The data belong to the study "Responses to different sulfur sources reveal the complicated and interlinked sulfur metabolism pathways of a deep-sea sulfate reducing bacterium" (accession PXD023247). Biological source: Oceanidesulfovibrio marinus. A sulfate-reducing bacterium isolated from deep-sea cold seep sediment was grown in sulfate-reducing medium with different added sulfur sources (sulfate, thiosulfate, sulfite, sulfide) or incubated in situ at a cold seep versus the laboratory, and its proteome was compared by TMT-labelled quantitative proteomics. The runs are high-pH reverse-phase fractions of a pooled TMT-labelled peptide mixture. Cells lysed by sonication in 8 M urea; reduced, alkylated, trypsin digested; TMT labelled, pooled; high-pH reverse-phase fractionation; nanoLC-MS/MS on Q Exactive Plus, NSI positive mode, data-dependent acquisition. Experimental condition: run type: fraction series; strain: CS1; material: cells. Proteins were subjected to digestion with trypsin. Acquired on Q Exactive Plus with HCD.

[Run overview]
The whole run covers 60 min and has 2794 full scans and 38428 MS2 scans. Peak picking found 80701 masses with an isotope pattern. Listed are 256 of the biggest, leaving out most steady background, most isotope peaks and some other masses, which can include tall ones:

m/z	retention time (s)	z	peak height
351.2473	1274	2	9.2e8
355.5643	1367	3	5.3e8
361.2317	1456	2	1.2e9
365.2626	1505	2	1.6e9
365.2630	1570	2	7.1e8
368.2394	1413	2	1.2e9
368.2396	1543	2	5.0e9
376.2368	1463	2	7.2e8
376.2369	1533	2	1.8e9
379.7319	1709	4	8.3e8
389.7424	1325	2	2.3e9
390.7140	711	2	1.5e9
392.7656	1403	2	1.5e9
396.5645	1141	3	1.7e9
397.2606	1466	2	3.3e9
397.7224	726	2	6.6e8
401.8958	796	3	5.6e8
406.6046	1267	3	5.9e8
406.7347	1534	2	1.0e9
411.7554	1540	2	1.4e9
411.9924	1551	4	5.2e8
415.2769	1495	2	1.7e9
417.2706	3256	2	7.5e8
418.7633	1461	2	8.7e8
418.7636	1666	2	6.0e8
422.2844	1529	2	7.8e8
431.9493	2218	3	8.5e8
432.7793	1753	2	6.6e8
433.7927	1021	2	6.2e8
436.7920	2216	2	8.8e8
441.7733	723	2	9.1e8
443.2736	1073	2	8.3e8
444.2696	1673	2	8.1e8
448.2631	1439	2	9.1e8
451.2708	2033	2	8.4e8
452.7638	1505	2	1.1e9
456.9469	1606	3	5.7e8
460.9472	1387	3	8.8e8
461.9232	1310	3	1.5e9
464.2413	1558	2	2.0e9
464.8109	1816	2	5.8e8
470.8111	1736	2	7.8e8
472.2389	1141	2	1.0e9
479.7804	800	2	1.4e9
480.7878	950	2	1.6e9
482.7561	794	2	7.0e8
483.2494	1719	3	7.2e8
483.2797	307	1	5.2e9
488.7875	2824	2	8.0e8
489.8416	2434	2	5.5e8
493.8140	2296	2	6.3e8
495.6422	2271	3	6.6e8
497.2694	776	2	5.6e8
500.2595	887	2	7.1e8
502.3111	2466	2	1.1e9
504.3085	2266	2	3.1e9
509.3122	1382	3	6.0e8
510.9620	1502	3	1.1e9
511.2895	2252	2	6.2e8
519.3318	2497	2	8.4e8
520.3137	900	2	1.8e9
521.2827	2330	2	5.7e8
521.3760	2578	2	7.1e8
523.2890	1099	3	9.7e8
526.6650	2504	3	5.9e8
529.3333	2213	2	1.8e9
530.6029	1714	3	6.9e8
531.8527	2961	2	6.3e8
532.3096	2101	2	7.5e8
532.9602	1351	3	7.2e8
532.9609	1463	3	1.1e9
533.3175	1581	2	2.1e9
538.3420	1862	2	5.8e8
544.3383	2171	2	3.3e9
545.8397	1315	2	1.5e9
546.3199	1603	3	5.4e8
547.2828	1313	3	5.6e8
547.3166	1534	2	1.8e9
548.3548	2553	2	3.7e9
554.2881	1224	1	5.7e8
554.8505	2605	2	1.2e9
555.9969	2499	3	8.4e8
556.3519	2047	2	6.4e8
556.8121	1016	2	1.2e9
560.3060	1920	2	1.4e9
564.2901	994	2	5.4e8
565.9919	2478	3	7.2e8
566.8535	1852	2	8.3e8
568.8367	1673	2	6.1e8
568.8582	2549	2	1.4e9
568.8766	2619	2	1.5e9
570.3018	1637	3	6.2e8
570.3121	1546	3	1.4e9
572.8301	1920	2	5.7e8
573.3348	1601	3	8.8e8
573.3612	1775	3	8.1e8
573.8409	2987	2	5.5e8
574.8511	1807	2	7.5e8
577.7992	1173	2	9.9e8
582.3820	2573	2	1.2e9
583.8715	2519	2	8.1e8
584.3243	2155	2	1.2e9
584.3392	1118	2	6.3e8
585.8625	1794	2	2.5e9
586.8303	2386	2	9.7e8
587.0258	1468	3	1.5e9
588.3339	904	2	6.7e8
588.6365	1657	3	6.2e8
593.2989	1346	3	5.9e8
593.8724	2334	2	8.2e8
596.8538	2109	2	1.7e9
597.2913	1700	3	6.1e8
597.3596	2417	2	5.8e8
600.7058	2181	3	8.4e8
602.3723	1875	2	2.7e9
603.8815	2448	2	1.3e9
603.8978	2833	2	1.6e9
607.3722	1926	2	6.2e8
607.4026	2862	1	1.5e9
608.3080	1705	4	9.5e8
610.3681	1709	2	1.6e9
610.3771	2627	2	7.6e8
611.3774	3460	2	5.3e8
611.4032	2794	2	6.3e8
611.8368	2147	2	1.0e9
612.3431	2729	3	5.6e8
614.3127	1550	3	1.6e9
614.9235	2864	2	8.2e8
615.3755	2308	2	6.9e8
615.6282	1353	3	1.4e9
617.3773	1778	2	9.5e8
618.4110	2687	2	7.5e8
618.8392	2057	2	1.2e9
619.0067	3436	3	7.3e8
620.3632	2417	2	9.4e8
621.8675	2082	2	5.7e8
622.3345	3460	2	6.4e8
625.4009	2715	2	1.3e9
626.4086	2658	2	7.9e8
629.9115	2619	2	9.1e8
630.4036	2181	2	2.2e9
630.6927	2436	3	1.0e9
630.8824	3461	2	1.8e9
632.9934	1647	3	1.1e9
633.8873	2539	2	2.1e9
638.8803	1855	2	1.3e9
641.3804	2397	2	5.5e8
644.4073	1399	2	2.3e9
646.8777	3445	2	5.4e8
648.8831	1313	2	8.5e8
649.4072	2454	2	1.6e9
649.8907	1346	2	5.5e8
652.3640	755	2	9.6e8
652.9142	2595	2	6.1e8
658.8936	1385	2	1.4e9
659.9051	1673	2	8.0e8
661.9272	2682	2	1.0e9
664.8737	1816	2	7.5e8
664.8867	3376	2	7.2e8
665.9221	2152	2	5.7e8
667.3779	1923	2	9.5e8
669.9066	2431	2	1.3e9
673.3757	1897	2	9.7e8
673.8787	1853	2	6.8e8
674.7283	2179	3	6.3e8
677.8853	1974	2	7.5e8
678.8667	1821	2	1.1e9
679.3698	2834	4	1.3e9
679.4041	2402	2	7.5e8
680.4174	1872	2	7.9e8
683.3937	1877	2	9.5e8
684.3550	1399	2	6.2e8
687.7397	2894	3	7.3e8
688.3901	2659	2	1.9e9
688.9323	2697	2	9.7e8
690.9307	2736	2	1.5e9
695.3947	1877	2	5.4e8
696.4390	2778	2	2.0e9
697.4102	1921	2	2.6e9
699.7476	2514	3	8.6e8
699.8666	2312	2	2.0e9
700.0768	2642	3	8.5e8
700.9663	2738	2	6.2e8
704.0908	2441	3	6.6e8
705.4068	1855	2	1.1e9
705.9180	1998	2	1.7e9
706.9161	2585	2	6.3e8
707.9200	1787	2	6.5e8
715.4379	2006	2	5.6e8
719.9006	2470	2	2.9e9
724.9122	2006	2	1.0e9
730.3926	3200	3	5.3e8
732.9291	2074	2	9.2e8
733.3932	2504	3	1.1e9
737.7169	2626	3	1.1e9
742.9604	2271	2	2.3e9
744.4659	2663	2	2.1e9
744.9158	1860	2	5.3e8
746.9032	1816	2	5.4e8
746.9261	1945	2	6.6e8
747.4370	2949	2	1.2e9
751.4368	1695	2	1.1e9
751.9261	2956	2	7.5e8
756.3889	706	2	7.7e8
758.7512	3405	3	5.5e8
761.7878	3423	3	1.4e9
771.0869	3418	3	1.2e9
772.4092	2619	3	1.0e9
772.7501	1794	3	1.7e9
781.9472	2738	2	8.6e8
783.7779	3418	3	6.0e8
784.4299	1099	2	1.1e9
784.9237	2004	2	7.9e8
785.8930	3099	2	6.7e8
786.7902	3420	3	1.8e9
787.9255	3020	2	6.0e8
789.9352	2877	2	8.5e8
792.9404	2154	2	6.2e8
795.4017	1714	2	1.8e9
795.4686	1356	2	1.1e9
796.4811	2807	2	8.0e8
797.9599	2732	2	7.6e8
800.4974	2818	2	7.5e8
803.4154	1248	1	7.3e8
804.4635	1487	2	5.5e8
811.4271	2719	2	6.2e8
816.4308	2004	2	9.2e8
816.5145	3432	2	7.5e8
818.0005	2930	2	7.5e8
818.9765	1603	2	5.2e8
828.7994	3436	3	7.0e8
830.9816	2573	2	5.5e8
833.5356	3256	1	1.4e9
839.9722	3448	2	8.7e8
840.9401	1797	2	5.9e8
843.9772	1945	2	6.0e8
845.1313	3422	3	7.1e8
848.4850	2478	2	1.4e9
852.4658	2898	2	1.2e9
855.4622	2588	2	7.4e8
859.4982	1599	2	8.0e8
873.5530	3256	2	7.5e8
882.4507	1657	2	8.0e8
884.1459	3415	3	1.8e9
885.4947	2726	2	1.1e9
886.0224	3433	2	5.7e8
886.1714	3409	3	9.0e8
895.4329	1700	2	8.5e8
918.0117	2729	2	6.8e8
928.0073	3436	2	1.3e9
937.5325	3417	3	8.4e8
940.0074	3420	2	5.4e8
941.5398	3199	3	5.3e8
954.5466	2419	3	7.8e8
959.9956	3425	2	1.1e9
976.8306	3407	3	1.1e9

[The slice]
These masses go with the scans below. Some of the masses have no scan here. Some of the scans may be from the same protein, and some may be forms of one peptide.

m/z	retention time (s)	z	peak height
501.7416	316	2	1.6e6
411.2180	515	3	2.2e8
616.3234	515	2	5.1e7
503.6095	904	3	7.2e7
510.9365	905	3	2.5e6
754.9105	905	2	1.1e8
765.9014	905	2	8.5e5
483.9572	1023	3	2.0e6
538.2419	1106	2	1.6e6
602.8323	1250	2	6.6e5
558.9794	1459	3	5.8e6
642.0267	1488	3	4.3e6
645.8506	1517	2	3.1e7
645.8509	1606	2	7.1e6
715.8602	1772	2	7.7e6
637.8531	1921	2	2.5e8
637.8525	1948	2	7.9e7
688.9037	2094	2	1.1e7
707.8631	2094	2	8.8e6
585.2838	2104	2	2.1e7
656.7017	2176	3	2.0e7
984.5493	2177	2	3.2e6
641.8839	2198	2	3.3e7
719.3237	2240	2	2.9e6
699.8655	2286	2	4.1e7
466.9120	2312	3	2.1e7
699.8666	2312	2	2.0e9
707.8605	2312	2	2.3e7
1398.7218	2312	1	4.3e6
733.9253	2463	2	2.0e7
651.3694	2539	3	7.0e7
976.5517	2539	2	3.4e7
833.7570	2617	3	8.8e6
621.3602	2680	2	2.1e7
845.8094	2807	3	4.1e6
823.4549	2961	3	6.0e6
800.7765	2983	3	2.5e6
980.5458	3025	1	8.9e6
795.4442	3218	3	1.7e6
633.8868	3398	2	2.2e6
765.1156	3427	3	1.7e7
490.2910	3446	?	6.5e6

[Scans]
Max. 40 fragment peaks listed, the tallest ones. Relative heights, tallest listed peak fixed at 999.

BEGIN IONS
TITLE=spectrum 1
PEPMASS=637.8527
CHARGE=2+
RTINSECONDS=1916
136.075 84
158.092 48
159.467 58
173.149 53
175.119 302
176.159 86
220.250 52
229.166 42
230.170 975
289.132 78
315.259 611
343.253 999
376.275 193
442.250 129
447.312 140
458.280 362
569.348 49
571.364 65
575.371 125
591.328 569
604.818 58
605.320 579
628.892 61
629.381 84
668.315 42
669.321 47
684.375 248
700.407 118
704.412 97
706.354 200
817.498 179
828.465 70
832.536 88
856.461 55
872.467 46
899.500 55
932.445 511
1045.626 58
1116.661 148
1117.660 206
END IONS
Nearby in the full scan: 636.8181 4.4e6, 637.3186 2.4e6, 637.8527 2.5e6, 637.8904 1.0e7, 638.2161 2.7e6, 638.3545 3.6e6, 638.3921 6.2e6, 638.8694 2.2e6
Fragment assignments: 175.119: y1, 591.328: y5, 706.354: y6, 932.445: y8, 343.253: b1, 569.348: b3, 684.375: b4, 856.461: b6, 158.092: y1-NH3, 289.132: y2-NH3, 315.259: a1, 828.465: a6, 230.170: whole tag
ID: [+229.1629]-IPEN[+0.9840]ATIMR, very strong
Source protein: Periplasmic [NiFe] hydrogenase large subunit (DQK91_07035, A0A6P1ZIP9)

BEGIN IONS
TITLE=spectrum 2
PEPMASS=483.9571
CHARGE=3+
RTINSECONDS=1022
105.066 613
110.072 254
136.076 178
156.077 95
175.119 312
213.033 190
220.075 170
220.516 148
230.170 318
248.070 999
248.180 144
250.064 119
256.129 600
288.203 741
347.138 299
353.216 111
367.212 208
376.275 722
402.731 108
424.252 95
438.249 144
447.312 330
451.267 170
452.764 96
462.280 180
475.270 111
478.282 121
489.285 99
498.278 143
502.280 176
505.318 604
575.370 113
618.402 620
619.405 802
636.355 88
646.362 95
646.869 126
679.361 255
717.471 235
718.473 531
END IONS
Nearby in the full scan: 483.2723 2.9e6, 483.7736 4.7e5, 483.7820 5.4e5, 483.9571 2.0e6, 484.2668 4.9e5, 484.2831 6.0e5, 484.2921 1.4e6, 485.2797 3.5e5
Fragment assignments: 376.275: y1, 447.312: y2, 575.370: y3, 367.212: b4 2+, 402.731: b5 2+, 438.249: b6 2+, 502.280: b7 2+, 478.282: p-NH3 3+, 230.170: whole tag
ID: [+229.1629]-RAFEAAQAK[+229.1629], very strong
Source protein: Fumarate hydratase (DQK91_19500, A0A6M4XCU9)

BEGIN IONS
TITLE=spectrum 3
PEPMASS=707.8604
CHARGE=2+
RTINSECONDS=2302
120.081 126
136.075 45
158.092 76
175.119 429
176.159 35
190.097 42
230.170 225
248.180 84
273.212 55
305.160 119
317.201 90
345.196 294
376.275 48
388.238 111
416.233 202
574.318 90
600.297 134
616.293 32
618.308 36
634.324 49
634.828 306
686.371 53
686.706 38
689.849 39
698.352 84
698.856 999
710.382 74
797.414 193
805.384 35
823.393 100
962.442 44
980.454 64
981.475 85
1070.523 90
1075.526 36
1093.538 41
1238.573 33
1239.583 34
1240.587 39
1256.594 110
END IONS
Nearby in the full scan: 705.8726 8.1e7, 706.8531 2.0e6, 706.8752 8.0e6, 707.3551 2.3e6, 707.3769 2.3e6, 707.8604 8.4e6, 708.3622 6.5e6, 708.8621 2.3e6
Fragment assignments: 175.119: y1, 710.382: y6, 797.414: y7, 1070.523: y9, 345.196: b1, 416.233: b2, 618.308: b3, 980.454: b7, 1093.538: b8, 158.092: y1-NH3, 305.160: y2-NH3, 981.475: y8-H2O, 600.297: b3-H2O, 962.442: b7-H2O, 1075.526: b8-H2O, 317.201: a1, 388.238: a2, 698.856: p-H2O 2+, 120.081: Imm-F, 230.170: whole tag
ID: [+229.1629]-DAW[+15.9949]SSSTLFR, strong
Source protein: Periplasmic [NiFe] hydrogenase large subunit (DQK91_07035, A0A6P1ZIP9)

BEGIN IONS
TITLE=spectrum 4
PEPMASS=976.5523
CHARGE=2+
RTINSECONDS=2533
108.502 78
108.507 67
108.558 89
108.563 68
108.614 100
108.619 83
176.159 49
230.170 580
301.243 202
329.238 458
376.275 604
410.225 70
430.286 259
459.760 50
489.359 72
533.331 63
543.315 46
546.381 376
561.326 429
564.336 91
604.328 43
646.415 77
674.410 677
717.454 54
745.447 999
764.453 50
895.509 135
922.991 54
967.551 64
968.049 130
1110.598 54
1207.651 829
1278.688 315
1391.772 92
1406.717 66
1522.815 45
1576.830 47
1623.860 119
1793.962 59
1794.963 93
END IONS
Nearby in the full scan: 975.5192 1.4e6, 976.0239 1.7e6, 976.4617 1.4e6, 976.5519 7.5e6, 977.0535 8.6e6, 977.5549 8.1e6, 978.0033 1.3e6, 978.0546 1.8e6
Fragment assignments: 376.275: y1, 489.359: y2, 546.381: y3, 895.509: y6, 1110.598: y8, 1207.651: y9, 604.328: y9 2+, 1278.688: y10, 1391.772: y11, 1522.815: y12, 1623.860: y13, 329.238: b1, 430.286: b2, 561.326: b3, 674.410: b4, 745.447: b5, 1406.717: b11, 1576.830: b13, 543.315: b3-H2O, 301.243: a1, 533.331: a3, 646.415: a4, 717.454: a5, 967.551: p-H2O 2+, 230.170: whole tag, 968.049: p-H2O 2+ isotope
ID: [+229.1629]-VTMLAPSQGYEGIK[+229.1629], very strong
Source protein: Fumarate hydratase (DQK91_19500, A0A6M4XCU9)

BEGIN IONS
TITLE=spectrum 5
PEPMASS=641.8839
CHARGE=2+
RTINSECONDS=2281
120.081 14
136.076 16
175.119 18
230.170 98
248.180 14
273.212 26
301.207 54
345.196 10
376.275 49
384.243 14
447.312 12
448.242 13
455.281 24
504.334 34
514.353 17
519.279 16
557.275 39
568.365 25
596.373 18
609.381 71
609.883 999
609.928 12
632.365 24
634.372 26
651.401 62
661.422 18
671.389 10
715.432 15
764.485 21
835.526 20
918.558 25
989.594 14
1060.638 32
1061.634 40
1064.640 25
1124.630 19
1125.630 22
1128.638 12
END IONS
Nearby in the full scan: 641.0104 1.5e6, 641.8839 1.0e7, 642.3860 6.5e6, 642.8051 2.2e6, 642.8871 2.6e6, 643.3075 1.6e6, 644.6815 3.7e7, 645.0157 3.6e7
Fragment assignments: 376.275: y1, 447.312: y2, 504.334: y3, 651.401: y4, 764.485: y5, 835.526: y6, 301.207: b1, 448.242: b2, 519.279: b3, 632.365: b4, 634.372: y4-NH3, 918.558: y7-CH4SO, 384.243: b2-CH4SO, 455.281: b3-CH4SO, 568.365: b4-CH4SO, 715.432: b5-CH4SO, 273.212: a1, 609.883: p-CH4SO 2+, 120.081: Imm-F, 230.170: whole tag
ID: [+229.1629]-AM[+15.9949]AIFGAK[+229.1629], very strong
Source protein: Periplasmic [NiFe] hydrogenase large subunit (DQK91_07035, A0A6P1ZIP9)

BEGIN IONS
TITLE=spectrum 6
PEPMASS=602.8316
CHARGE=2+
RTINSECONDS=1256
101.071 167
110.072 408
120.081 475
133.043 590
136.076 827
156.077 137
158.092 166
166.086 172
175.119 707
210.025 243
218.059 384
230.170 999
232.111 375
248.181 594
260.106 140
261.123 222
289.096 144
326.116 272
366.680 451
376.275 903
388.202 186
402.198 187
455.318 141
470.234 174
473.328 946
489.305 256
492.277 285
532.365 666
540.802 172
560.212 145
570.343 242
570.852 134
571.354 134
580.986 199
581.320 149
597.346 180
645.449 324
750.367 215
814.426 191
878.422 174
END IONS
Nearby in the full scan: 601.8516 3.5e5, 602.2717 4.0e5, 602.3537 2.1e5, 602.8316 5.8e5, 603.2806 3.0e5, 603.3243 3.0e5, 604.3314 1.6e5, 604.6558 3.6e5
Fragment assignments: 376.275: y1, 532.365: y3, 645.449: y4, 260.106: b2, 560.212: b5, 133.043: a1, 232.111: a2, 230.170: whole tag
ID: C[+57.0215]VDNAIGVK[+229.1629], very strong
Source protein: Periplasmic [NiFe] hydrogenase large subunit (DQK91_07035, A0A6P1ZIP9)

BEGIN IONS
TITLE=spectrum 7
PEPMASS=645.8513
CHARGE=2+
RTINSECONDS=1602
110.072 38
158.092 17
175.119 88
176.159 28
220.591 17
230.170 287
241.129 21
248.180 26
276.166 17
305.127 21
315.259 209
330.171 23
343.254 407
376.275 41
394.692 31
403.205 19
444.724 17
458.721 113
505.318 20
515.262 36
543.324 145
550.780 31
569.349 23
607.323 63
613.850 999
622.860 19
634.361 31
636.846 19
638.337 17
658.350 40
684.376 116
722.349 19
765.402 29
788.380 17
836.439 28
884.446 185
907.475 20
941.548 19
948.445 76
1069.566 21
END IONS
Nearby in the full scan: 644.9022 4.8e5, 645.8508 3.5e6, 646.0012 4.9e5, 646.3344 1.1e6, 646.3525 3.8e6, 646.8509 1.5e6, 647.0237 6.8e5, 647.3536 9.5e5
Against scan 1, this peptide measures about 16.00 Da heavier. The peaks in common include that scan's b1, b3, b4 and y1. Moved by the same mass: that scan's y5 to 607.323, y6 to 722.349, y8 to 948.445.
Fragment assignments: 175.119: y1, 607.323: y5, 722.349: y6, 948.445: y8, 343.254: b1, 569.349: b3, 684.376: b4, 158.092: y1-NH3, 305.127: y2-NH3, 543.324: y5-CH4SO, 658.350: y6-CH4SO, 884.446: y8-CH4SO, 315.259: a1, 613.850: p-CH4SO 2+, 636.846: p-H2O 2+, 230.170: whole tag
ID: [+229.1629]-IPEN[+0.9840]ATIM[+15.9949]R, very strong
Source protein: Periplasmic [NiFe] hydrogenase large subunit (DQK91_07035, A0A6P1ZIP9)

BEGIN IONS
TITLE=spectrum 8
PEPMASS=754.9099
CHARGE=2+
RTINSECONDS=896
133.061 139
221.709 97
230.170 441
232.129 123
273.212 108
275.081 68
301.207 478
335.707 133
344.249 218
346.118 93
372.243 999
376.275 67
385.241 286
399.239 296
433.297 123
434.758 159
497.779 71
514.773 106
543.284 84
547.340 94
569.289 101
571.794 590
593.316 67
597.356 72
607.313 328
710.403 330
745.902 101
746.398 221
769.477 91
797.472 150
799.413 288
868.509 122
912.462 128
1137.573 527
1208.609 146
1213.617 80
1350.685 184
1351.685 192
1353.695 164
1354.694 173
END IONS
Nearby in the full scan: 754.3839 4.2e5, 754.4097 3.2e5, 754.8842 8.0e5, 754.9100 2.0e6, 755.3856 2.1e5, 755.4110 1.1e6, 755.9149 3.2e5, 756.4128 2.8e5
Fragment assignments: 376.275: y1, 433.297: y2, 547.340: y3, 710.403: y4, 912.462: y6, 1137.573: y8, 569.289: y8 2+, 1208.609: y9, 301.207: b1, 372.243: b2, 597.356: b4, 799.413: b6, 273.212: a1, 344.249: a2, 745.902: p-H2O 2+, 746.398: p-NH3 2+, 230.170: whole tag
ID: [+229.1629]-AAPQSDYNGK[+229.1629], very strong
Source protein: Periplasmic [NiFe] hydrogenase large subunit (DQK91_07035, A0A6P1ZIP9)

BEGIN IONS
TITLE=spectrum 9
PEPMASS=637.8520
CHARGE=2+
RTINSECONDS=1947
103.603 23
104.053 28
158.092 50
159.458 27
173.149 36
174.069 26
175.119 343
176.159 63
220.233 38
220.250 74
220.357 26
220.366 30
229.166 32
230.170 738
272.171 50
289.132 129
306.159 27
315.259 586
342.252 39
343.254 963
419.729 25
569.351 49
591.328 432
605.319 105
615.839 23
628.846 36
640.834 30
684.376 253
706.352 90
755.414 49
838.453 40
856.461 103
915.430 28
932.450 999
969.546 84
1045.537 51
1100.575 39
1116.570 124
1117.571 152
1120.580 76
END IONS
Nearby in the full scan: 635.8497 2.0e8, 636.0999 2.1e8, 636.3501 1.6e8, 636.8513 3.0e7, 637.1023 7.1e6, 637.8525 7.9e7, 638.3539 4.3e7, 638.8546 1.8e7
Same precursor as scan 1. Shared peaks include that scan's b1, b3, b4, b6, y1, y5, y6 and y8.
Fragment assignments: 175.119: y1, 306.159: y2, 591.328: y5, 706.352: y6, 932.450: y8, 343.254: b1, 569.351: b3, 684.376: b4, 755.414: b5, 856.461: b6, 969.546: b7, 1100.575: b8, 158.092: y1-NH3, 289.132: y2-NH3, 915.430: y8-NH3, 838.453: b6-H2O, 315.259: a1, 628.846: p-H2O 2+, 104.053: Imm-M, 230.170: whole tag
ID: [+229.1629]-IPEN[+0.9840]ATIMR, very strong
Source protein: Periplasmic [NiFe] hydrogenase large subunit (DQK91_07035, A0A6P1ZIP9)

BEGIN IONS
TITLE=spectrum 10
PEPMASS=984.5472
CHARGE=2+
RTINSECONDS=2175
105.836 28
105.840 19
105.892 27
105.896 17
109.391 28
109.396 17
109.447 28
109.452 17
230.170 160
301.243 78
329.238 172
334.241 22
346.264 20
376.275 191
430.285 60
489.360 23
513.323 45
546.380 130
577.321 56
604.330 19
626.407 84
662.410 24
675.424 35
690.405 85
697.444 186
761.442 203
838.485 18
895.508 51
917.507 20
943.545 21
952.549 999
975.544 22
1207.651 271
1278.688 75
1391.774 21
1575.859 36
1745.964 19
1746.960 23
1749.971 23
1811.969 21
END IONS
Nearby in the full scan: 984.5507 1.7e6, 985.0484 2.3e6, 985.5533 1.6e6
Relative to scan 4, this peptide measures about 15.99 Da heavier. The peaks in common include scan 4's y1, y2, y3, y6, y9, y9 2+, y10 and y11. Moved by the same mass: scan 4's b3 to 577.321, b4 to 690.405, b5 to 761.442.
Fragment assignments: 376.275: y1, 489.360: y2, 546.380: y3, 675.424: y4, 838.485: y5, 895.508: y6, 1207.651: y9, 604.330: y9 2+, 1278.688: y10, 1391.774: y11, 329.238: b1, 430.285: b2, 577.321: b3, 690.405: b4, 761.442: b5, 1575.859: y13-CH4SO, 513.323: b3-CH4SO, 626.407: b4-CH4SO, 697.444: b5-CH4SO, 301.243: a1, 662.410: a4, 952.549: p-CH4SO 2+, 975.544: p-H2O 2+, 230.170: whole tag
ID: [+229.1629]-VTM[+15.9949]LAPSQGYEGIK[+229.1629], very strong
Source protein: Fumarate hydratase (DQK91_19500, A0A6M4XCU9)

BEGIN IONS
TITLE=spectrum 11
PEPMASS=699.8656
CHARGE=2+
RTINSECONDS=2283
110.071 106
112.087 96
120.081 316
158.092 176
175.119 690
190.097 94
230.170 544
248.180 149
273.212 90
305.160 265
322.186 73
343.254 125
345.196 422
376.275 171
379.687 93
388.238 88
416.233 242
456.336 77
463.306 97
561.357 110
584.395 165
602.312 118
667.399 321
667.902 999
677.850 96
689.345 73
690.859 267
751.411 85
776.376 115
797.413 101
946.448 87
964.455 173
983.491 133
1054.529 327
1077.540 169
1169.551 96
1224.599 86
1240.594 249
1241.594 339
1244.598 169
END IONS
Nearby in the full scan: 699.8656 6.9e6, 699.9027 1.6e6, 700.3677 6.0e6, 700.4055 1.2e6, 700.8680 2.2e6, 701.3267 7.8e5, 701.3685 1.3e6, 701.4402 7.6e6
Relative to scan 3, the neutral mass is about 15.99 Da lighter. Recurring here: scan 3's b1, b2, y1 and y7. Moved by the same mass: scan 3's b3 to 602.312, b7 to 964.455, b8 to 1077.540, y9 to 1054.529.
Fragment assignments: 175.119: y1, 322.186: y2, 797.413: y7, 983.491: y8, 1054.529: y9, 345.196: b1, 416.233: b2, 602.312: b3, 689.345: b4, 776.376: b5, 964.455: b7, 1077.540: b8, 1224.599: b9, 158.092: y1-NH3, 305.160: y2-NH3, 946.448: b7-H2O, 388.238: a2, 690.859: p-H2O 2+, 112.087: Imm-R-NH3, 120.081: Imm-F, 230.170: whole tag
ID: [+229.1629]-DAWSSSTLFR, very strong
Source protein: Periplasmic [NiFe] hydrogenase large subunit (DQK91_07035, A0A6P1ZIP9)

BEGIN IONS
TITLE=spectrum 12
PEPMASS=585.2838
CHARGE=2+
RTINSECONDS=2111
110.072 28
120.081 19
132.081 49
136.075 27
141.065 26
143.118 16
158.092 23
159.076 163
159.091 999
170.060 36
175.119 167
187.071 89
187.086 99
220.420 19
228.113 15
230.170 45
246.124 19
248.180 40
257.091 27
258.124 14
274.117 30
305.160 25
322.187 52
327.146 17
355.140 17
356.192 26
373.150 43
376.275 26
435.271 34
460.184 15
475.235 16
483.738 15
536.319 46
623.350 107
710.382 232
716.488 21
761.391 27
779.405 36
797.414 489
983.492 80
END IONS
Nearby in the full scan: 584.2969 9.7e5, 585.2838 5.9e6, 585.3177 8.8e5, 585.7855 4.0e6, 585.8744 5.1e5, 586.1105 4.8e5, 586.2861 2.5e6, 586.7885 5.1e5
Against scan 11, the neutral mass is about 229.16 Da lighter. Shared peaks include scan 11's y1, y2, y7 and y8. Shifted by that mass: that scan's b2 to 187.071, b3 to 373.150, b4 to 460.184.
Fragment assignments: 175.119: y1, 322.187: y2, 435.271: y3, 536.319: y4, 623.350: y5, 710.382: y6, 797.414: y7, 983.492: y8, 187.071: b2, 373.150: b3, 460.184: b4, 158.092: y1-NH3, 305.160: y2-NH3, 779.405: y7-H2O, 483.738: y8-NH3 2+, 355.140: b3-H2O, 159.076: a2, 246.124: int. WS-CO, 258.124: int. AW, 274.117: int. WS, 120.081: Imm-F, 159.091: Imm-W
ID: DAWSSSTLFR, very strong
Source protein: Periplasmic [NiFe] hydrogenase large subunit (DQK91_07035, A0A6P1ZIP9)

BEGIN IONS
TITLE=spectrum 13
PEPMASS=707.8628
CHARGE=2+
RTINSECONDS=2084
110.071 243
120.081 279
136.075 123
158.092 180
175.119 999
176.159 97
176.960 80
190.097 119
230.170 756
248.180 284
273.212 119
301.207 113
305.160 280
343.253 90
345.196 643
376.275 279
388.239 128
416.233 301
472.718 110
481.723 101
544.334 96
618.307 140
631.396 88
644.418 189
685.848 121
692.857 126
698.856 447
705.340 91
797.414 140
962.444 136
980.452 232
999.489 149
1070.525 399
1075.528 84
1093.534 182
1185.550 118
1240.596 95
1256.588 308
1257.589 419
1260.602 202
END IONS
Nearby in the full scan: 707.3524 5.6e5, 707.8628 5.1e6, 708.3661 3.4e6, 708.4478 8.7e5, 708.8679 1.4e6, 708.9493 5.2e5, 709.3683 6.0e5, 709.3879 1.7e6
Same precursor as scan 3, but 4 min earlier. The peaks in common include scan 3's b1, b2, b3, b7, b8, y1, y7 and y9.
Fragment assignments: 175.119: y1, 797.414: y7, 999.489: y8, 1070.525: y9, 345.196: b1, 416.233: b2, 618.307: b3, 705.340: b4, 980.452: b7, 1093.534: b8, 1240.596: b9, 158.092: y1-NH3, 305.160: y2-NH3, 962.444: b7-H2O, 1075.528: b8-H2O, 388.239: a2, 698.856: p-H2O 2+, 120.081: Imm-F, 230.170: whole tag
ID: [+229.1629]-DAW[+15.9949]SSSTLFR, strong
Source protein: Periplasmic [NiFe] hydrogenase large subunit (DQK91_07035, A0A6P1ZIP9)

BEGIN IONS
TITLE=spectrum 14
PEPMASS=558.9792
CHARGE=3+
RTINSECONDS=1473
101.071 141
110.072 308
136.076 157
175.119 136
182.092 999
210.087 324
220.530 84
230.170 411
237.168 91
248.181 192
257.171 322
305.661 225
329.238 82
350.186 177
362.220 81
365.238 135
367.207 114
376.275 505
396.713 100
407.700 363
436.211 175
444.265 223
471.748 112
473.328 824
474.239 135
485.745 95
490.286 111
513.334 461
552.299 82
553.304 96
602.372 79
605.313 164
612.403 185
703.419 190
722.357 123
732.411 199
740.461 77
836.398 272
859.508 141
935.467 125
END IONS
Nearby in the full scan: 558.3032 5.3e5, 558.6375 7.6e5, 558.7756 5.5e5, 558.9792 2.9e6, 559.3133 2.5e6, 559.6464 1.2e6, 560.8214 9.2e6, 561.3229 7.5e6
Fragment assignments: 376.275: y1, 513.334: y2, 257.171: y2 2+, 612.403: y3, 740.461: y4, 329.238: b1, 444.265: b2, 722.357: b4, 836.398: b5, 935.467: b6, 362.220: y4-NH3 2+, 553.304: p-NH3 3+, 101.071: Imm-Q, 110.072: Imm-H, 136.076: Imm-Y, 230.170: whole tag
ID: [+229.1629]-VN[+0.9840]YDNVQVHK[+229.1629], very strong
Source protein: 4-alpha-glucanotransferase (malQ, A0A6P1ZBY7)

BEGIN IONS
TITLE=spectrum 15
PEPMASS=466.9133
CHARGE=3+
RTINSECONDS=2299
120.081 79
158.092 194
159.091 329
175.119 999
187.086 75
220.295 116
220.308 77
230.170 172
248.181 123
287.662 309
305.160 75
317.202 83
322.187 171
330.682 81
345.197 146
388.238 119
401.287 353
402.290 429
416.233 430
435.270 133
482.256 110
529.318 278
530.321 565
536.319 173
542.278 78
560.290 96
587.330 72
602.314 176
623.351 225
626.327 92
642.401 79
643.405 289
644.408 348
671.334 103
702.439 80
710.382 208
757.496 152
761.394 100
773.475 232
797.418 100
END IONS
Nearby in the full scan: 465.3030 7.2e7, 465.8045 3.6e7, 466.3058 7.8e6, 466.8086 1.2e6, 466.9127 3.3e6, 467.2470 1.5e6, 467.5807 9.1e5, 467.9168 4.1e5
Same neutral mass as scan 11, at another charge and at about the same time. Shared peaks include scan 11's b1, b2, b3, y1, y2 and y7.
Fragment assignments: 175.119: y1, 322.187: y2, 435.270: y3, 536.319: y4, 623.351: y5, 710.382: y6, 797.418: y7, 345.197: b1, 416.233: b2, 602.314: b3, 158.092: y1-NH3, 305.160: y2-NH3, 671.334: b4-H2O, 317.202: a1, 388.238: a2, 120.081: Imm-F, 159.091: Imm-W, 230.170: whole tag
ID: [+229.1629]-DAWSSSTLFR, very strong
Source protein: Periplasmic [NiFe] hydrogenase large subunit (DQK91_07035, A0A6P1ZIP9)

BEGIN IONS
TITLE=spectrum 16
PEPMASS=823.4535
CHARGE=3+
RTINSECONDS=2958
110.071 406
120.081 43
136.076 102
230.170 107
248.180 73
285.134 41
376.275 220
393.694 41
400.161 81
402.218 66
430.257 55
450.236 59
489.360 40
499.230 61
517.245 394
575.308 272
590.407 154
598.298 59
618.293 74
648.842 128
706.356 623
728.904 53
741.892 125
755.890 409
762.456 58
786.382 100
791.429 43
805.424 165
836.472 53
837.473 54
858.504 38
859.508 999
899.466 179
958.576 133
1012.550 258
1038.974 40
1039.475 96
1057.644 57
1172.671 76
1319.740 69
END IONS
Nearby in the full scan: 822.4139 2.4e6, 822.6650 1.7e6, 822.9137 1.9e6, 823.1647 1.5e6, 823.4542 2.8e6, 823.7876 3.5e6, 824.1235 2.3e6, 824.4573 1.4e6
Fragment assignments: 376.275: y1, 489.360: y2, 590.407: y3, 762.456: y5, 859.508: y6, 430.257: y6 2+, 958.576: y7, 1057.644: y8, 1172.671: y9, 1319.740: y10, 728.904: y11 2+, 402.218: b2, 517.245: b3, 618.293: b4, 786.382: b6, 899.466: b7, 1012.550: b8, 575.308: b9 2+, 648.842: b10 2+, 706.356: b11 2+, 755.890: b12 2+, 805.424: b13 2+, 499.230: b3-H2O, 285.134: int. HF, 400.161: int. HFD, 110.071: Imm-H, 120.081: Imm-F, 230.170: whole tag
ID: [+229.1629]-GDN[+0.9840]TPAIIHFDVVPGDTLK[+229.1629], very strong
Source protein: Fumarate hydratase (DQK91_19500, A0A6M4XCU9)

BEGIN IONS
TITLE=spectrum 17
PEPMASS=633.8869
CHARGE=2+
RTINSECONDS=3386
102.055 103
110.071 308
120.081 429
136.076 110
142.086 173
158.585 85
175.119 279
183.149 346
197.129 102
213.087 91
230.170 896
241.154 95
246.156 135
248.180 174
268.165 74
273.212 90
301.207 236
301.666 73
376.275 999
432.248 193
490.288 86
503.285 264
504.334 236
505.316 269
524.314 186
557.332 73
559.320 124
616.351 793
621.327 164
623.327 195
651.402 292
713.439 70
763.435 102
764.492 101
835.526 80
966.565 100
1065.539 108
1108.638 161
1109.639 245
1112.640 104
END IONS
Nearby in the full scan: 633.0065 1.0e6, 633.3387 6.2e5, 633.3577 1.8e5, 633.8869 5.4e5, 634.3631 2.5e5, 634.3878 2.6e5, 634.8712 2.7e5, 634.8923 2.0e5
Relative to scan 5, this peptide measures about 15.99 Da lighter. Recurring here: scan 5's b1, y1, y3, y4, y5 and y6. Moved by the same mass: scan 5's b2 to 432.248, b3 to 503.285.
Fragment assignments: 376.275: y1, 504.334: y3, 651.402: y4, 764.492: y5, 835.526: y6, 966.565: y7, 301.207: b1, 432.248: b2, 503.285: b3, 763.435: b5, 273.212: a1, 120.081: Imm-F, 230.170: whole tag
ID: [+229.1629]-AMAIFGAK[+229.1629], very strong
Source protein: Periplasmic [NiFe] hydrogenase large subunit (DQK91_07035, A0A6P1ZIP9)

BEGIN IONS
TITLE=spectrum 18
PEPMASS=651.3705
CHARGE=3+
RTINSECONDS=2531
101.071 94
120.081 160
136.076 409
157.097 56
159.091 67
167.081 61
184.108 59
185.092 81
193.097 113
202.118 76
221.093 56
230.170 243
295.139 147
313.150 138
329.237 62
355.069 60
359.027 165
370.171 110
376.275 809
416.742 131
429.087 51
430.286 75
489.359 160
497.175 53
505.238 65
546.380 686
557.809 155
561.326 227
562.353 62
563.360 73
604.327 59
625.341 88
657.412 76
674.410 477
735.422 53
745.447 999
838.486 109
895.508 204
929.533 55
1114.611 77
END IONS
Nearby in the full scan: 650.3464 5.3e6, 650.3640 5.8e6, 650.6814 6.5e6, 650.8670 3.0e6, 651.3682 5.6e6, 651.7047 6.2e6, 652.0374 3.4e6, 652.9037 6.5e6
The same neutral mass as scan 4, at another charge and at about the same time. Recurring here: that scan's b3, b4, b5, y1, y2, y3, y6 and y9 2+.
Fragment assignments: 376.275: y1, 489.359: y2, 546.380: y3, 838.486: y5, 895.508: y6, 604.327: y9 2+, 329.237: b1, 430.286: b2, 561.326: b3, 674.410: b4, 745.447: b5, 929.533: b7, 1114.611: b9, 657.412: y4-H2O, 157.097: int. PS-CO, 167.081: int. PS-H2O, 185.092: int. PS, 193.097: int. GY-CO, 221.093: int. GY, 295.139: int. PSQ-H2O, 313.150: int. PSQ, 370.171: int. PSQG, 101.071: Imm-Q, 136.076: Imm-Y, 230.170: whole tag
ID: [+229.1629]-VTMLAPSQGYEGIK[+229.1629], very strong
Source protein: Fumarate hydratase (DQK91_19500, A0A6M4XCU9)

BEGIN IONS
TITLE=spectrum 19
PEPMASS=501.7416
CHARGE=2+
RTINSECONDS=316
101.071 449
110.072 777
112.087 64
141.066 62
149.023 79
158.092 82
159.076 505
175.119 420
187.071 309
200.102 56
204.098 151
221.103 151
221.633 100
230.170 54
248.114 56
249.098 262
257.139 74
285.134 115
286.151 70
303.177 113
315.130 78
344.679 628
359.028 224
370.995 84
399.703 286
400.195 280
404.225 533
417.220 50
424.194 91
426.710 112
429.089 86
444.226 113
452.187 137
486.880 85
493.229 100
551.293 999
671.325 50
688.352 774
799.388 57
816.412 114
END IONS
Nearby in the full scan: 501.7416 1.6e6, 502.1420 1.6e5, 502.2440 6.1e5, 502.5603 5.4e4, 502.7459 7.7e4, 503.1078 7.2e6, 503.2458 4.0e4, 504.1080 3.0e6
Fragment assignments: 175.119: y1, 303.177: y2, 404.225: y3, 551.293: y4, 688.352: y5, 344.679: y5 2+, 816.412: y6, 444.226: y7 2+, 187.071: b2, 315.130: b3, 452.187: b4, 158.092: y1-NH3, 286.151: y2-NH3, 671.325: y5-NH3, 799.388: y6-NH3, 399.703: y6-H2O 2+, 400.195: y6-NH3 2+, 159.076: a2, 424.194: a4, 493.229: p-NH3 2+, 200.102: int. AQ, 257.139: int. HF-CO, 285.134: int. HF, 101.071: Imm-Q, 110.072: Imm-H, 112.087: Imm-R-NH3
ID: DAQHFTQR, very strong
Source protein: Periplasmic [NiFe] hydrogenase large subunit (DQK91_07035, A0A6P1ZIP9)

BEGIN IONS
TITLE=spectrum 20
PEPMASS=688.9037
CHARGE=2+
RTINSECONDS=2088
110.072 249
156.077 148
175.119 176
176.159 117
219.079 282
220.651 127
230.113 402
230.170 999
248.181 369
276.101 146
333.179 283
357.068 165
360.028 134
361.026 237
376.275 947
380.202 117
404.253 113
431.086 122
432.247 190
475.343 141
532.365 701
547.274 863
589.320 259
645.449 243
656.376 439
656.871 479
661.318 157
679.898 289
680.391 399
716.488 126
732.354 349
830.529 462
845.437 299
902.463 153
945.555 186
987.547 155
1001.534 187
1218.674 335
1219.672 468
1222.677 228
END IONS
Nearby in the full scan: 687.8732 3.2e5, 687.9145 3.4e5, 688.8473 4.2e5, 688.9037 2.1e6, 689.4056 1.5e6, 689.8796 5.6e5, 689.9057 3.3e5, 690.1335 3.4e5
Relative to scan 6, the neutral mass is about 172.14 Da heavier. Shared peaks include that scan's y1, y3 and y4. Shifted by that mass: that scan's b2 to 432.247, b5 to 732.354.
Fragment assignments: 376.275: y1, 475.343: y2, 532.365: y3, 645.449: y4, 716.488: y5, 830.529: y6, 945.555: y7, 333.179: b1, 432.247: b2, 547.274: b3, 661.318: b4, 732.354: b5, 845.437: b6, 902.463: b7, 1001.534: b8, 404.253: a2, 679.898: p-H2O 2+, 680.391: p-NH3 2+, 230.170: whole tag
ID: [+229.1629]-CVDNAIGVK[+229.1629], very strong
Source protein: Periplasmic [NiFe] hydrogenase large subunit (DQK91_07035, A0A6P1ZIP9)

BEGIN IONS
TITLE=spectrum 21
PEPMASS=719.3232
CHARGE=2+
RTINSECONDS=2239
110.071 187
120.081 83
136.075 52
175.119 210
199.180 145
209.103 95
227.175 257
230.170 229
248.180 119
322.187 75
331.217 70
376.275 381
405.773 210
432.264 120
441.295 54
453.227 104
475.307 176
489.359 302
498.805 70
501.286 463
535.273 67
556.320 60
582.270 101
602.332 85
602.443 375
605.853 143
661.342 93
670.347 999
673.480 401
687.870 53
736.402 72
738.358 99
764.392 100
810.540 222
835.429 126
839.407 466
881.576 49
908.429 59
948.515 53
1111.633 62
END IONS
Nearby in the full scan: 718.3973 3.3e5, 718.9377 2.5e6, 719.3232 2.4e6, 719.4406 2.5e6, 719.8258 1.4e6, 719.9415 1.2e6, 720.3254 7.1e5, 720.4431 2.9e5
Fragment assignments: no assignments
ID: unidentified

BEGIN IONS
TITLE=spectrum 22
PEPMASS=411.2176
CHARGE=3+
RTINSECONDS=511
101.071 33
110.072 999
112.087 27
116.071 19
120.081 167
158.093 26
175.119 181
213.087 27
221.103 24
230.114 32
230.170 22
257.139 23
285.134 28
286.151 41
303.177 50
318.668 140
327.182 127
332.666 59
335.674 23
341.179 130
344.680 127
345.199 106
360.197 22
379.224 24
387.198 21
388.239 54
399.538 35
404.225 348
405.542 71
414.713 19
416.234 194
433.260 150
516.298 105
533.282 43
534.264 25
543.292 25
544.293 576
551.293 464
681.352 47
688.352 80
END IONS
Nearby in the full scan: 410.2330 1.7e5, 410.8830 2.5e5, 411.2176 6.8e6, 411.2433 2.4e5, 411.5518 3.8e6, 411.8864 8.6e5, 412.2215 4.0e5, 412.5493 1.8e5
Compared with scan 19, the neutral mass is about 229.16 Da heavier. Recurring here: that scan's y1, y2, y3, y4, y5 and y5 2+. Shifted by that mass: scan 19's b2 to 416.234, b3 to 544.293, b4 to 681.352.
Fragment assignments: 175.119: y1, 303.177: y2, 404.225: y3, 551.293: y4, 688.352: y5, 344.680: y5 2+, 345.199: b1, 416.234: b2, 544.293: b3, 681.352: b4, 341.179: b4 2+, 414.713: b5 2+, 158.093: y1-NH3, 286.151: y2-NH3, 387.198: y3-NH3, 533.282: y4-H2O, 534.264: y4-NH3, 335.674: y5-H2O 2+, 332.666: b4-NH3 2+, 388.239: a2, 516.298: a3, 405.542: p-NH3 3+, 230.114: int. TQ, 257.139: int. HF-CO, 285.134: int. HF, 101.071: Imm-Q, 110.072: Imm-H, 112.087: Imm-R-NH3, 120.081: Imm-F, 230.170: whole tag
ID: [+229.1629]-DAQHFTQR, very strong
Source protein: Periplasmic [NiFe] hydrogenase large subunit (DQK91_07035, A0A6P1ZIP9)

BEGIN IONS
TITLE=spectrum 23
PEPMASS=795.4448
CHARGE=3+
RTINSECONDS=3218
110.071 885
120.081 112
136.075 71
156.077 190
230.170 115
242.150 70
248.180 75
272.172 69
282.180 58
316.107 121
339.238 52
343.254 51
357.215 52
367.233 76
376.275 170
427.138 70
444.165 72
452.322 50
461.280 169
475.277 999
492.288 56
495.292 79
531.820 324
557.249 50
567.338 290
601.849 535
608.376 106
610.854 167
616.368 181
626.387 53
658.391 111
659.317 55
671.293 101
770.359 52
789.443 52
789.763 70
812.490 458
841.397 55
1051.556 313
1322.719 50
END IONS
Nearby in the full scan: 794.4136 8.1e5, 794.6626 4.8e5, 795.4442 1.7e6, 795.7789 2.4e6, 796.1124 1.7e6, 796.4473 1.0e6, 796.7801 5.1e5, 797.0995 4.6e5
Fragment assignments: 156.077: y1, 316.107: y2, 444.165: y3, 557.249: y4, 671.293: y5, 770.359: y6, 841.397: y7, 343.254: b1, 616.368: b4, 812.490: b6, 475.277: b7 2+, 531.820: b8 2+, 567.338: b9 2+, 610.854: b10 2+, 427.138: y3-NH3, 601.849: b10-H2O 2+, 658.391: b11-H2O 2+, 789.443: p-H2O 3+, 789.763: p-NH3 3+, 242.150: int. IQ, 282.180: int. PLA, 495.292: int. PLAVN, 608.376: int. PLAVNI, 110.071: Imm-H, 230.170: whole tag
ID: [+229.1629]-IAMAPVHIASLPLAVNIQC[+57.0215]H, very strong
Source protein: Fumarate hydratase (DQK91_19500, A0A6M4XCU9)

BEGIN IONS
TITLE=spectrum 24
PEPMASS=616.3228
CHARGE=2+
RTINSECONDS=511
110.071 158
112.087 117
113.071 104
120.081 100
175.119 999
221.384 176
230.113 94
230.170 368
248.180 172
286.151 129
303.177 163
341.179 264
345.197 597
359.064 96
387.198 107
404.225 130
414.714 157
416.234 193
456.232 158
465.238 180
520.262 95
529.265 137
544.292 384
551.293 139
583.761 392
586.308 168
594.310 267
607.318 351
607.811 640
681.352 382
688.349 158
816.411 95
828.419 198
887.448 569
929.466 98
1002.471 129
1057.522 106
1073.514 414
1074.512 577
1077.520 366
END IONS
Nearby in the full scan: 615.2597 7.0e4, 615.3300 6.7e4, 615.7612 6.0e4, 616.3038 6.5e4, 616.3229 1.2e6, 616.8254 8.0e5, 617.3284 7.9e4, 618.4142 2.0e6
Same neutral mass as scan 22, in a different charge state and at about the same time. Recurring here: scan 22's b4, b4 2+, b5 2+, y1, y2, y3, y4 and y5.
Fragment assignments: 175.119: y1, 303.177: y2, 404.225: y3, 551.293: y4, 688.349: y5, 816.411: y6, 887.448: y7, 345.197: b1, 416.234: b2, 544.292: b3, 681.352: b4, 341.179: b4 2+, 828.419: b5, 414.714: b5 2+, 929.466: b6, 465.238: b6 2+, 1057.522: b7, 529.265: b7 2+, 286.151: y2-NH3, 387.198: y3-NH3, 456.232: b6-H2O 2+, 520.262: b7-H2O 2+, 607.318: p-H2O 2+, 607.811: p-NH3 2+, 230.113: int. TQ, 110.071: Imm-H, 112.087: Imm-R-NH3, 120.081: Imm-F, 230.170: whole tag
ID: [+229.1629]-DAQHFTQR, very strong
Source protein: Periplasmic [NiFe] hydrogenase large subunit (DQK91_07035, A0A6P1ZIP9)

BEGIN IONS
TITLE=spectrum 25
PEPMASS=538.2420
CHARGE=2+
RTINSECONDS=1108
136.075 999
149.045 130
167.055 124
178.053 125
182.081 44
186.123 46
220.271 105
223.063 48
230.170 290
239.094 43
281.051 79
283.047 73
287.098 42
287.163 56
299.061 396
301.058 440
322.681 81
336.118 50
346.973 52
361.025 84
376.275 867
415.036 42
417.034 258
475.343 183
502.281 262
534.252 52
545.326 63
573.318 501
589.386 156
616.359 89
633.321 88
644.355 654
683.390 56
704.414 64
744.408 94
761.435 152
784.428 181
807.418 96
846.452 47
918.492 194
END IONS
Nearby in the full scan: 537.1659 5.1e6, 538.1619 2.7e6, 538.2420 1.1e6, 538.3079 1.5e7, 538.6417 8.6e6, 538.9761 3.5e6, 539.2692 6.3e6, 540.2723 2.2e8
Fragment assignments: no assignments
ID: unknown

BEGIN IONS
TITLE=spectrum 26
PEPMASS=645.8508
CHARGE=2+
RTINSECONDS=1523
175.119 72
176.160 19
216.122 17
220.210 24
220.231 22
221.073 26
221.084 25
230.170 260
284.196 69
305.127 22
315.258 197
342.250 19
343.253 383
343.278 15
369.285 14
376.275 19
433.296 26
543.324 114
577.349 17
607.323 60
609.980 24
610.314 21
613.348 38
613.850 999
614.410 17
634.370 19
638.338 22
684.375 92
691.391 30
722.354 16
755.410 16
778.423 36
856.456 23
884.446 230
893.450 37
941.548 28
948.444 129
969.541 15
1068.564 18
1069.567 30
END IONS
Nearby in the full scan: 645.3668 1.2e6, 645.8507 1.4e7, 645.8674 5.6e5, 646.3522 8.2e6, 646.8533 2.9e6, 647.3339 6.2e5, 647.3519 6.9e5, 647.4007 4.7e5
The same precursor as scan 7. The peaks in common include scan 7's b1, b4, y1, y5, y6 and y8.
Fragment assignments: 175.119: y1, 607.323: y5, 722.354: y6, 948.444: y8, 343.253: b1, 684.375: b4, 755.410: b5, 856.456: b6, 969.541: b7, 305.127: y2-NH3, 543.324: y5-CH4SO, 884.446: y8-CH4SO, 315.258: a1, 941.548: a7, 613.850: p-CH4SO 2+, 230.170: whole tag
ID: [+229.1629]-IPEN[+0.9840]ATIM[+15.9949]R, very strong
Source protein: Periplasmic [NiFe] hydrogenase large subunit (DQK91_07035, A0A6P1ZIP9)

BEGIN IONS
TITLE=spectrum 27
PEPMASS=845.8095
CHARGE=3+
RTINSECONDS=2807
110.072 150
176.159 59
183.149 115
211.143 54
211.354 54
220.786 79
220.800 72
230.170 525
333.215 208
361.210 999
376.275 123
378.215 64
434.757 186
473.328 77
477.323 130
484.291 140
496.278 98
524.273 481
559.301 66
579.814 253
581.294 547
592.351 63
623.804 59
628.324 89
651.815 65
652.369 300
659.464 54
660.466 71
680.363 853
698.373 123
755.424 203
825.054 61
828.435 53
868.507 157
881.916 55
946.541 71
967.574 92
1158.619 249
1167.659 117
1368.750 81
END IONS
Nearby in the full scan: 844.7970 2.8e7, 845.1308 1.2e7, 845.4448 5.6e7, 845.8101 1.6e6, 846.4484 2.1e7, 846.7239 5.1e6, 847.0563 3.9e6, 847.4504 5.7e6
Fragment assignments: 376.275: y1, 477.323: y2, 592.351: y3, 946.541: y7, 1158.619: y9, 579.814: y9 2+, 1368.750: y11, 559.301: b4, 755.424: b6, 868.507: b7, 967.574: b8, 1167.659: b10, 230.170: whole tag
ID: [+229.1629]-NGASPVLVAEPIPDSGPLDTK[+229.1629], very strong
Source protein: Uncharacterized protein (E8L03_19275, A0ABX6NJU7)

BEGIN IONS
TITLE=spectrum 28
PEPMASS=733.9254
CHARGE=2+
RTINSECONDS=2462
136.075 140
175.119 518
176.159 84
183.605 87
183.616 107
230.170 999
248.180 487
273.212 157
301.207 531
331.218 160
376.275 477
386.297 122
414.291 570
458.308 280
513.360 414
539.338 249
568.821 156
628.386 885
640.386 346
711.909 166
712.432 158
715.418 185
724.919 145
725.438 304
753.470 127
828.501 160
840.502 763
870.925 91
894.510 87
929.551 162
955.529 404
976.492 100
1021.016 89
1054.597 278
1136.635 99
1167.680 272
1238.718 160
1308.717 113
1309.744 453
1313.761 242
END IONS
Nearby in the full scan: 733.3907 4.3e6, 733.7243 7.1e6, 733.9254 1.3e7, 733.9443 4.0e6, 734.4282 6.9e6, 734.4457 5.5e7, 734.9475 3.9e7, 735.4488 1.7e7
Fragment assignments: 175.119: y1, 1136.635: y10, 568.821: y10 2+, 331.218: b1, 894.510: b6, 724.919: p-H2O 2+, 136.075: Imm-Y, 230.170: whole tag
ID: [+229.1629]-TTYVSLVGLER, strong
Source protein: Polyprenyl synthetase family protein (DQK91_11910, A0A6P1ZGW4)

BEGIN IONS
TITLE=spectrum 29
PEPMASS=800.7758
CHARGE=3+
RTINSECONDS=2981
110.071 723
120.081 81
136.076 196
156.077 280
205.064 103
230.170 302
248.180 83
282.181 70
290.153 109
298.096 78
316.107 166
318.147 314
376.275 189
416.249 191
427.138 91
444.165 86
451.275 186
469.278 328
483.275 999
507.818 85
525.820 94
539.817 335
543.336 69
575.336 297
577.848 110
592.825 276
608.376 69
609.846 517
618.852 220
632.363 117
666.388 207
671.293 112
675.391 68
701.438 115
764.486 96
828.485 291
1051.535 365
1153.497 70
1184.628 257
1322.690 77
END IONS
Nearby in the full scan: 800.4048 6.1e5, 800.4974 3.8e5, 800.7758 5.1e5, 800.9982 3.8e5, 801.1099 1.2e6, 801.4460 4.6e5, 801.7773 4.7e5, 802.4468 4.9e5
Compared with scan 23, this peptide measures about 15.99 Da heavier. The peaks in common include that scan's y1, y2, y3 and y5. Shifted by that mass, divided by the ion's charge: that scan's b4 to 632.363, b6 to 828.485, b7 2+ to 483.275, b8 2+ to 539.817, b9 2+ to 575.336.
Fragment assignments: 156.077: y1, 316.107: y2, 444.165: y3, 671.293: y5, 1051.535: y9, 1322.690: y12, 632.363: b4, 828.485: b6, 483.275: b7 2+, 539.817: b8 2+, 575.336: b9 2+, 618.852: b10 2+, 675.391: b11 2+, 298.096: y2-H2O, 427.138: y3-NH3, 764.486: b6-CH4SO, 609.846: b10-H2O 2+, 666.388: b11-H2O 2+, 282.181: int. PLA, 608.376: int. PLAVNI, 110.071: Imm-H, 230.170: whole tag
ID: [+229.1629]-IAM[+15.9949]APVHIASLPLAVNIQC[+57.0215]H, very strong
Source protein: Fumarate hydratase (DQK91_19500, A0A6M4XCU9)

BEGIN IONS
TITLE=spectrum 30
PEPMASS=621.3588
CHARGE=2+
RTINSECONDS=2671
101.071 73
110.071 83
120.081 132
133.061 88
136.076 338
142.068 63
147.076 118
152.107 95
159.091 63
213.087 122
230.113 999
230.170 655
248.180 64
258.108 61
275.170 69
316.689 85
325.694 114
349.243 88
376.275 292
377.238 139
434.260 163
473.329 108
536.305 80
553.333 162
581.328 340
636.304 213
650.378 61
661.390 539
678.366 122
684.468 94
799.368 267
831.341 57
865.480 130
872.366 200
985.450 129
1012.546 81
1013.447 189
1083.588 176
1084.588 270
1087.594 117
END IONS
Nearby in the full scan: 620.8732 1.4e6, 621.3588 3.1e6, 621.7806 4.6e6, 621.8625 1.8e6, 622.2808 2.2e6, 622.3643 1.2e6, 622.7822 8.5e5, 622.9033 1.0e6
Fragment assignments: 376.275: y1, 661.390: y4, 865.480: y6, 377.238: b1, 434.260: b2, 581.328: b3, 349.243: a1, 553.333: a3, 120.081: Imm-F, 230.170: whole tag
ID: [+229.1629]-FGFPGMK[+229.1629], strong
Source protein: 4-alpha-glucanotransferase (malQ, A0A6P1ZBY7)

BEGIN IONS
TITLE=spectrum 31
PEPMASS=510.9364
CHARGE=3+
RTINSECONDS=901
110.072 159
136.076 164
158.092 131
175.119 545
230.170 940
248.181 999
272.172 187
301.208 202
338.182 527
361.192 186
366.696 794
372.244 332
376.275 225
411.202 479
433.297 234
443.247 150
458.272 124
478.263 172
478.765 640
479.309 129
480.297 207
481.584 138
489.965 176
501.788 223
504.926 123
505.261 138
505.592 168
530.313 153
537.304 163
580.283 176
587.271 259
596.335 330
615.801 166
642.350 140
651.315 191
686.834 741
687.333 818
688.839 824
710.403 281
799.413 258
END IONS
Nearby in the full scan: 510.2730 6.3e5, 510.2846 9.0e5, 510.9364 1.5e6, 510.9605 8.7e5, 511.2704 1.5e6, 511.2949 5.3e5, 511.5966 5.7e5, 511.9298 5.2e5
Relative to scan 8, this peptide measures about 21.98 Da heavier. The peaks in common include scan 8's b1, b2, y1, y2 and y4. Shifted by that mass, divided by the ion's charge: scan 8's y8 2+ to 580.283.
Fragment assignments: 376.275: y1, 433.297: y2, 710.403: y4, 580.283: y8 2+, 615.801: y9 2+, 301.208: b1, 372.244: b2, 530.313: y3-NH3, 505.261: p-NH3 3+, 136.076: Imm-Y, 230.170: whole tag, 505.592: p-NH3 3+ isotope
ID: [+229.1629]-AAPQSDYNGK[+229.1629] with a sodium ion in place of a proton (+21.982 Da) (unlocalised), strong
Source protein: Periplasmic [NiFe] hydrogenase large subunit (DQK91_07035, A0A6P1ZIP9)

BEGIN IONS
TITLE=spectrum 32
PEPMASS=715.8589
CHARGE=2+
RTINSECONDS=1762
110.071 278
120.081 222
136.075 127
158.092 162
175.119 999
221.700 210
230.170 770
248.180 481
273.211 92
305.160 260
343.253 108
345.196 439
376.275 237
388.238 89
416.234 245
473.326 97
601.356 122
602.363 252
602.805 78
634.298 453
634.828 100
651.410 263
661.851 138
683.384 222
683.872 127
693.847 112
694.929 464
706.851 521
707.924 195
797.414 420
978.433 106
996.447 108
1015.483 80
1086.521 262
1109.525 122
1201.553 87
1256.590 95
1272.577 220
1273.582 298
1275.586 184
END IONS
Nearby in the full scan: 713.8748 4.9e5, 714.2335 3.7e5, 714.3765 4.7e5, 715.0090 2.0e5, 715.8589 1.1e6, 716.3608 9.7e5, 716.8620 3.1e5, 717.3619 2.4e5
Relative to scan 15, this peptide measures about 31.99 Da heavier. Recurring here: scan 15's b1, b2, y1 and y7. Moved by the same mass: that scan's b3 to 634.298.
Fragment assignments: 175.119: y1, 797.414: y7, 1015.483: y8, 1086.521: y9, 345.196: b1, 416.234: b2, 634.298: b3, 996.447: b7, 1109.525: b8, 1256.590: b9, 158.092: y1-NH3, 305.160: y2-NH3, 978.433: b7-H2O, 388.238: a2, 706.851: p-H2O 2+, 120.081: Imm-F, 230.170: whole tag
ID: [+229.1629]-DAW[+31.9898]SSSTLFR, strong
Source protein: Periplasmic [NiFe] hydrogenase large subunit (DQK91_07035, A0A6P1ZIP9)

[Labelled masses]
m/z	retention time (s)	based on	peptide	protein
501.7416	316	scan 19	DAQHFTQR	Periplasmic [NiFe] hydrogenase large subunit (A0A6P1ZIP9)
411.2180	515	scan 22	[+229.1629]-DAQHFTQR	Periplasmic [NiFe] hydrogenase large subunit (A0A6P1ZIP9)
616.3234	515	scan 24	[+229.1629]-DAQHFTQR	Periplasmic [NiFe] hydrogenase large subunit (A0A6P1ZIP9)
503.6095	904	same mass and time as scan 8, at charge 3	[+229.1629]-AAPQSDYNGK[+229.1629]	Periplasmic [NiFe] hydrogenase large subunit (A0A6P1ZIP9)
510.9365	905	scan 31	[+229.1629]-AAPQSDYNGK[+229.1629] with a sodium ion in place of a proton (+21.982 Da) (unlocalised)	Periplasmic [NiFe] hydrogenase large subunit (A0A6P1ZIP9)
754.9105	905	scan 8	[+229.1629]-AAPQSDYNGK[+229.1629]	Periplasmic [NiFe] hydrogenase large subunit (A0A6P1ZIP9)
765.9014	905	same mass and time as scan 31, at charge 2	[+229.1629]-AAPQSDYNGK[+229.1629] with a sodium ion in place of a proton (+21.982 Da) (unlocalised)	Periplasmic [NiFe] hydrogenase large subunit (A0A6P1ZIP9)
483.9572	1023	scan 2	[+229.1629]-RAFEAAQAK[+229.1629]	Fumarate hydratase (A0A6M4XCU9)
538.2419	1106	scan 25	unknown	-
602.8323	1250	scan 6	C[+57.0215]VDNAIGVK[+229.1629]	Periplasmic [NiFe] hydrogenase large subunit (A0A6P1ZIP9)
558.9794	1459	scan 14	[+229.1629]-VN[+0.9840]YDNVQVHK[+229.1629]	malQ
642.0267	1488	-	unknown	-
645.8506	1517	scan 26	[+229.1629]-IPEN[+0.9840]ATIM[+15.9949]R	Periplasmic [NiFe] hydrogenase large subunit (A0A6P1ZIP9)
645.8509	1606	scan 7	[+229.1629]-IPEN[+0.9840]ATIM[+15.9949]R	Periplasmic [NiFe] hydrogenase large subunit (A0A6P1ZIP9)
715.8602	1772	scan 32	[+229.1629]-DAW[+31.9898]SSSTLFR	Periplasmic [NiFe] hydrogenase large subunit (A0A6P1ZIP9)
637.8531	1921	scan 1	[+229.1629]-IPEN[+0.9840]ATIMR	Periplasmic [NiFe] hydrogenase large subunit (A0A6P1ZIP9)
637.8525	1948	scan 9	[+229.1629]-IPEN[+0.9840]ATIMR	Periplasmic [NiFe] hydrogenase large subunit (A0A6P1ZIP9)
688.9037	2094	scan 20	[+229.1629]-CVDNAIGVK[+229.1629]	Periplasmic [NiFe] hydrogenase large subunit (A0A6P1ZIP9)
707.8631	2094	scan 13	[+229.1629]-DAW[+15.9949]SSSTLFR	Periplasmic [NiFe] hydrogenase large subunit (A0A6P1ZIP9)
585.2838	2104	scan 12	DAWSSSTLFR	Periplasmic [NiFe] hydrogenase large subunit (A0A6P1ZIP9)
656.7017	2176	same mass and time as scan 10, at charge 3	[+229.1629]-VTM[+15.9949]LAPSQGYEGIK[+229.1629]	Fumarate hydratase (A0A6M4XCU9)
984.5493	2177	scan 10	[+229.1629]-VTM[+15.9949]LAPSQGYEGIK[+229.1629]	Fumarate hydratase (A0A6M4XCU9)
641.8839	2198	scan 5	[+229.1629]-AM[+15.9949]AIFGAK[+229.1629]	Periplasmic [NiFe] hydrogenase large subunit (A0A6P1ZIP9)
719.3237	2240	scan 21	unknown	-
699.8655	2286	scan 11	[+229.1629]-DAWSSSTLFR	Periplasmic [NiFe] hydrogenase large subunit (A0A6P1ZIP9)
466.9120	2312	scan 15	[+229.1629]-DAWSSSTLFR	Periplasmic [NiFe] hydrogenase large subunit (A0A6P1ZIP9)
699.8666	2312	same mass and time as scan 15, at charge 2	[+229.1629]-DAWSSSTLFR	Periplasmic [NiFe] hydrogenase large subunit (A0A6P1ZIP9)
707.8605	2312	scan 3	[+229.1629]-DAW[+15.9949]SSSTLFR	Periplasmic [NiFe] hydrogenase large subunit (A0A6P1ZIP9)
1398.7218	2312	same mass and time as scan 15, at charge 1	[+229.1629]-DAWSSSTLFR	Periplasmic [NiFe] hydrogenase large subunit (A0A6P1ZIP9)
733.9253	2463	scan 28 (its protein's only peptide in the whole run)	[+229.1629]-TTYVSLVGLER	Polyprenyl synthetase family protein (A0A6P1ZGW4) (rests on one peptide)
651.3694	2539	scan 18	[+229.1629]-VTMLAPSQGYEGIK[+229.1629]	Fumarate hydratase (A0A6M4XCU9)
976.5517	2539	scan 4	[+229.1629]-VTMLAPSQGYEGIK[+229.1629]	Fumarate hydratase (A0A6M4XCU9)
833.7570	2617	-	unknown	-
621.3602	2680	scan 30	[+229.1629]-FGFPGMK[+229.1629]	malQ
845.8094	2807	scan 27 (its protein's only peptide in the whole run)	[+229.1629]-NGASPVLVAEPIPDSGPLDTK[+229.1629]	Uncharacterized protein (A0ABX6NJU7) (rests on one peptide)
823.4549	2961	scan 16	[+229.1629]-GDN[+0.9840]TPAIIHFDVVPGDTLK[+229.1629]	Fumarate hydratase (A0A6M4XCU9)
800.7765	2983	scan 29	[+229.1629]-IAM[+15.9949]APVHIASLPLAVNIQC[+57.0215]H	Fumarate hydratase (A0A6M4XCU9)
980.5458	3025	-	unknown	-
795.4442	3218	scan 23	[+229.1629]-IAMAPVHIASLPLAVNIQC[+57.0215]H	Fumarate hydratase (A0A6M4XCU9)
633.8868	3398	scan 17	[+229.1629]-AMAIFGAK[+229.1629]	Periplasmic [NiFe] hydrogenase large subunit (A0A6P1ZIP9)
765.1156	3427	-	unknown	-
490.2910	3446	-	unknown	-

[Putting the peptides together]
- Scans 1, 3, 5, 6, 7, 8, 9, 11, 12, 13, 15, 17, 19, 20, 22, 24, 26, 31 and 32: 6 peptides of Periplasmic [NiFe] hydrogenase large subunit (DQK91_07035, A0A6P1ZIP9). These scans cover residues 2-11, 37-46, 59-66, 82-99 and 212-219 of its 554 residues.
- Scans 2, 4, 10, 16, 18, 23 and 29: 4 peptides of Fumarate hydratase (DQK91_19500, A0A6M4XCU9). These scans cover residues 30-38, 119-137, 153-166 and 250-269 of its 278 residues.
- Scans 14 and 30: 2 peptides of 4-alpha-glucanotransferase (malQ, A0A6P1ZBY7). These scans cover residues 100-109 and 359-365 of its 504 residues.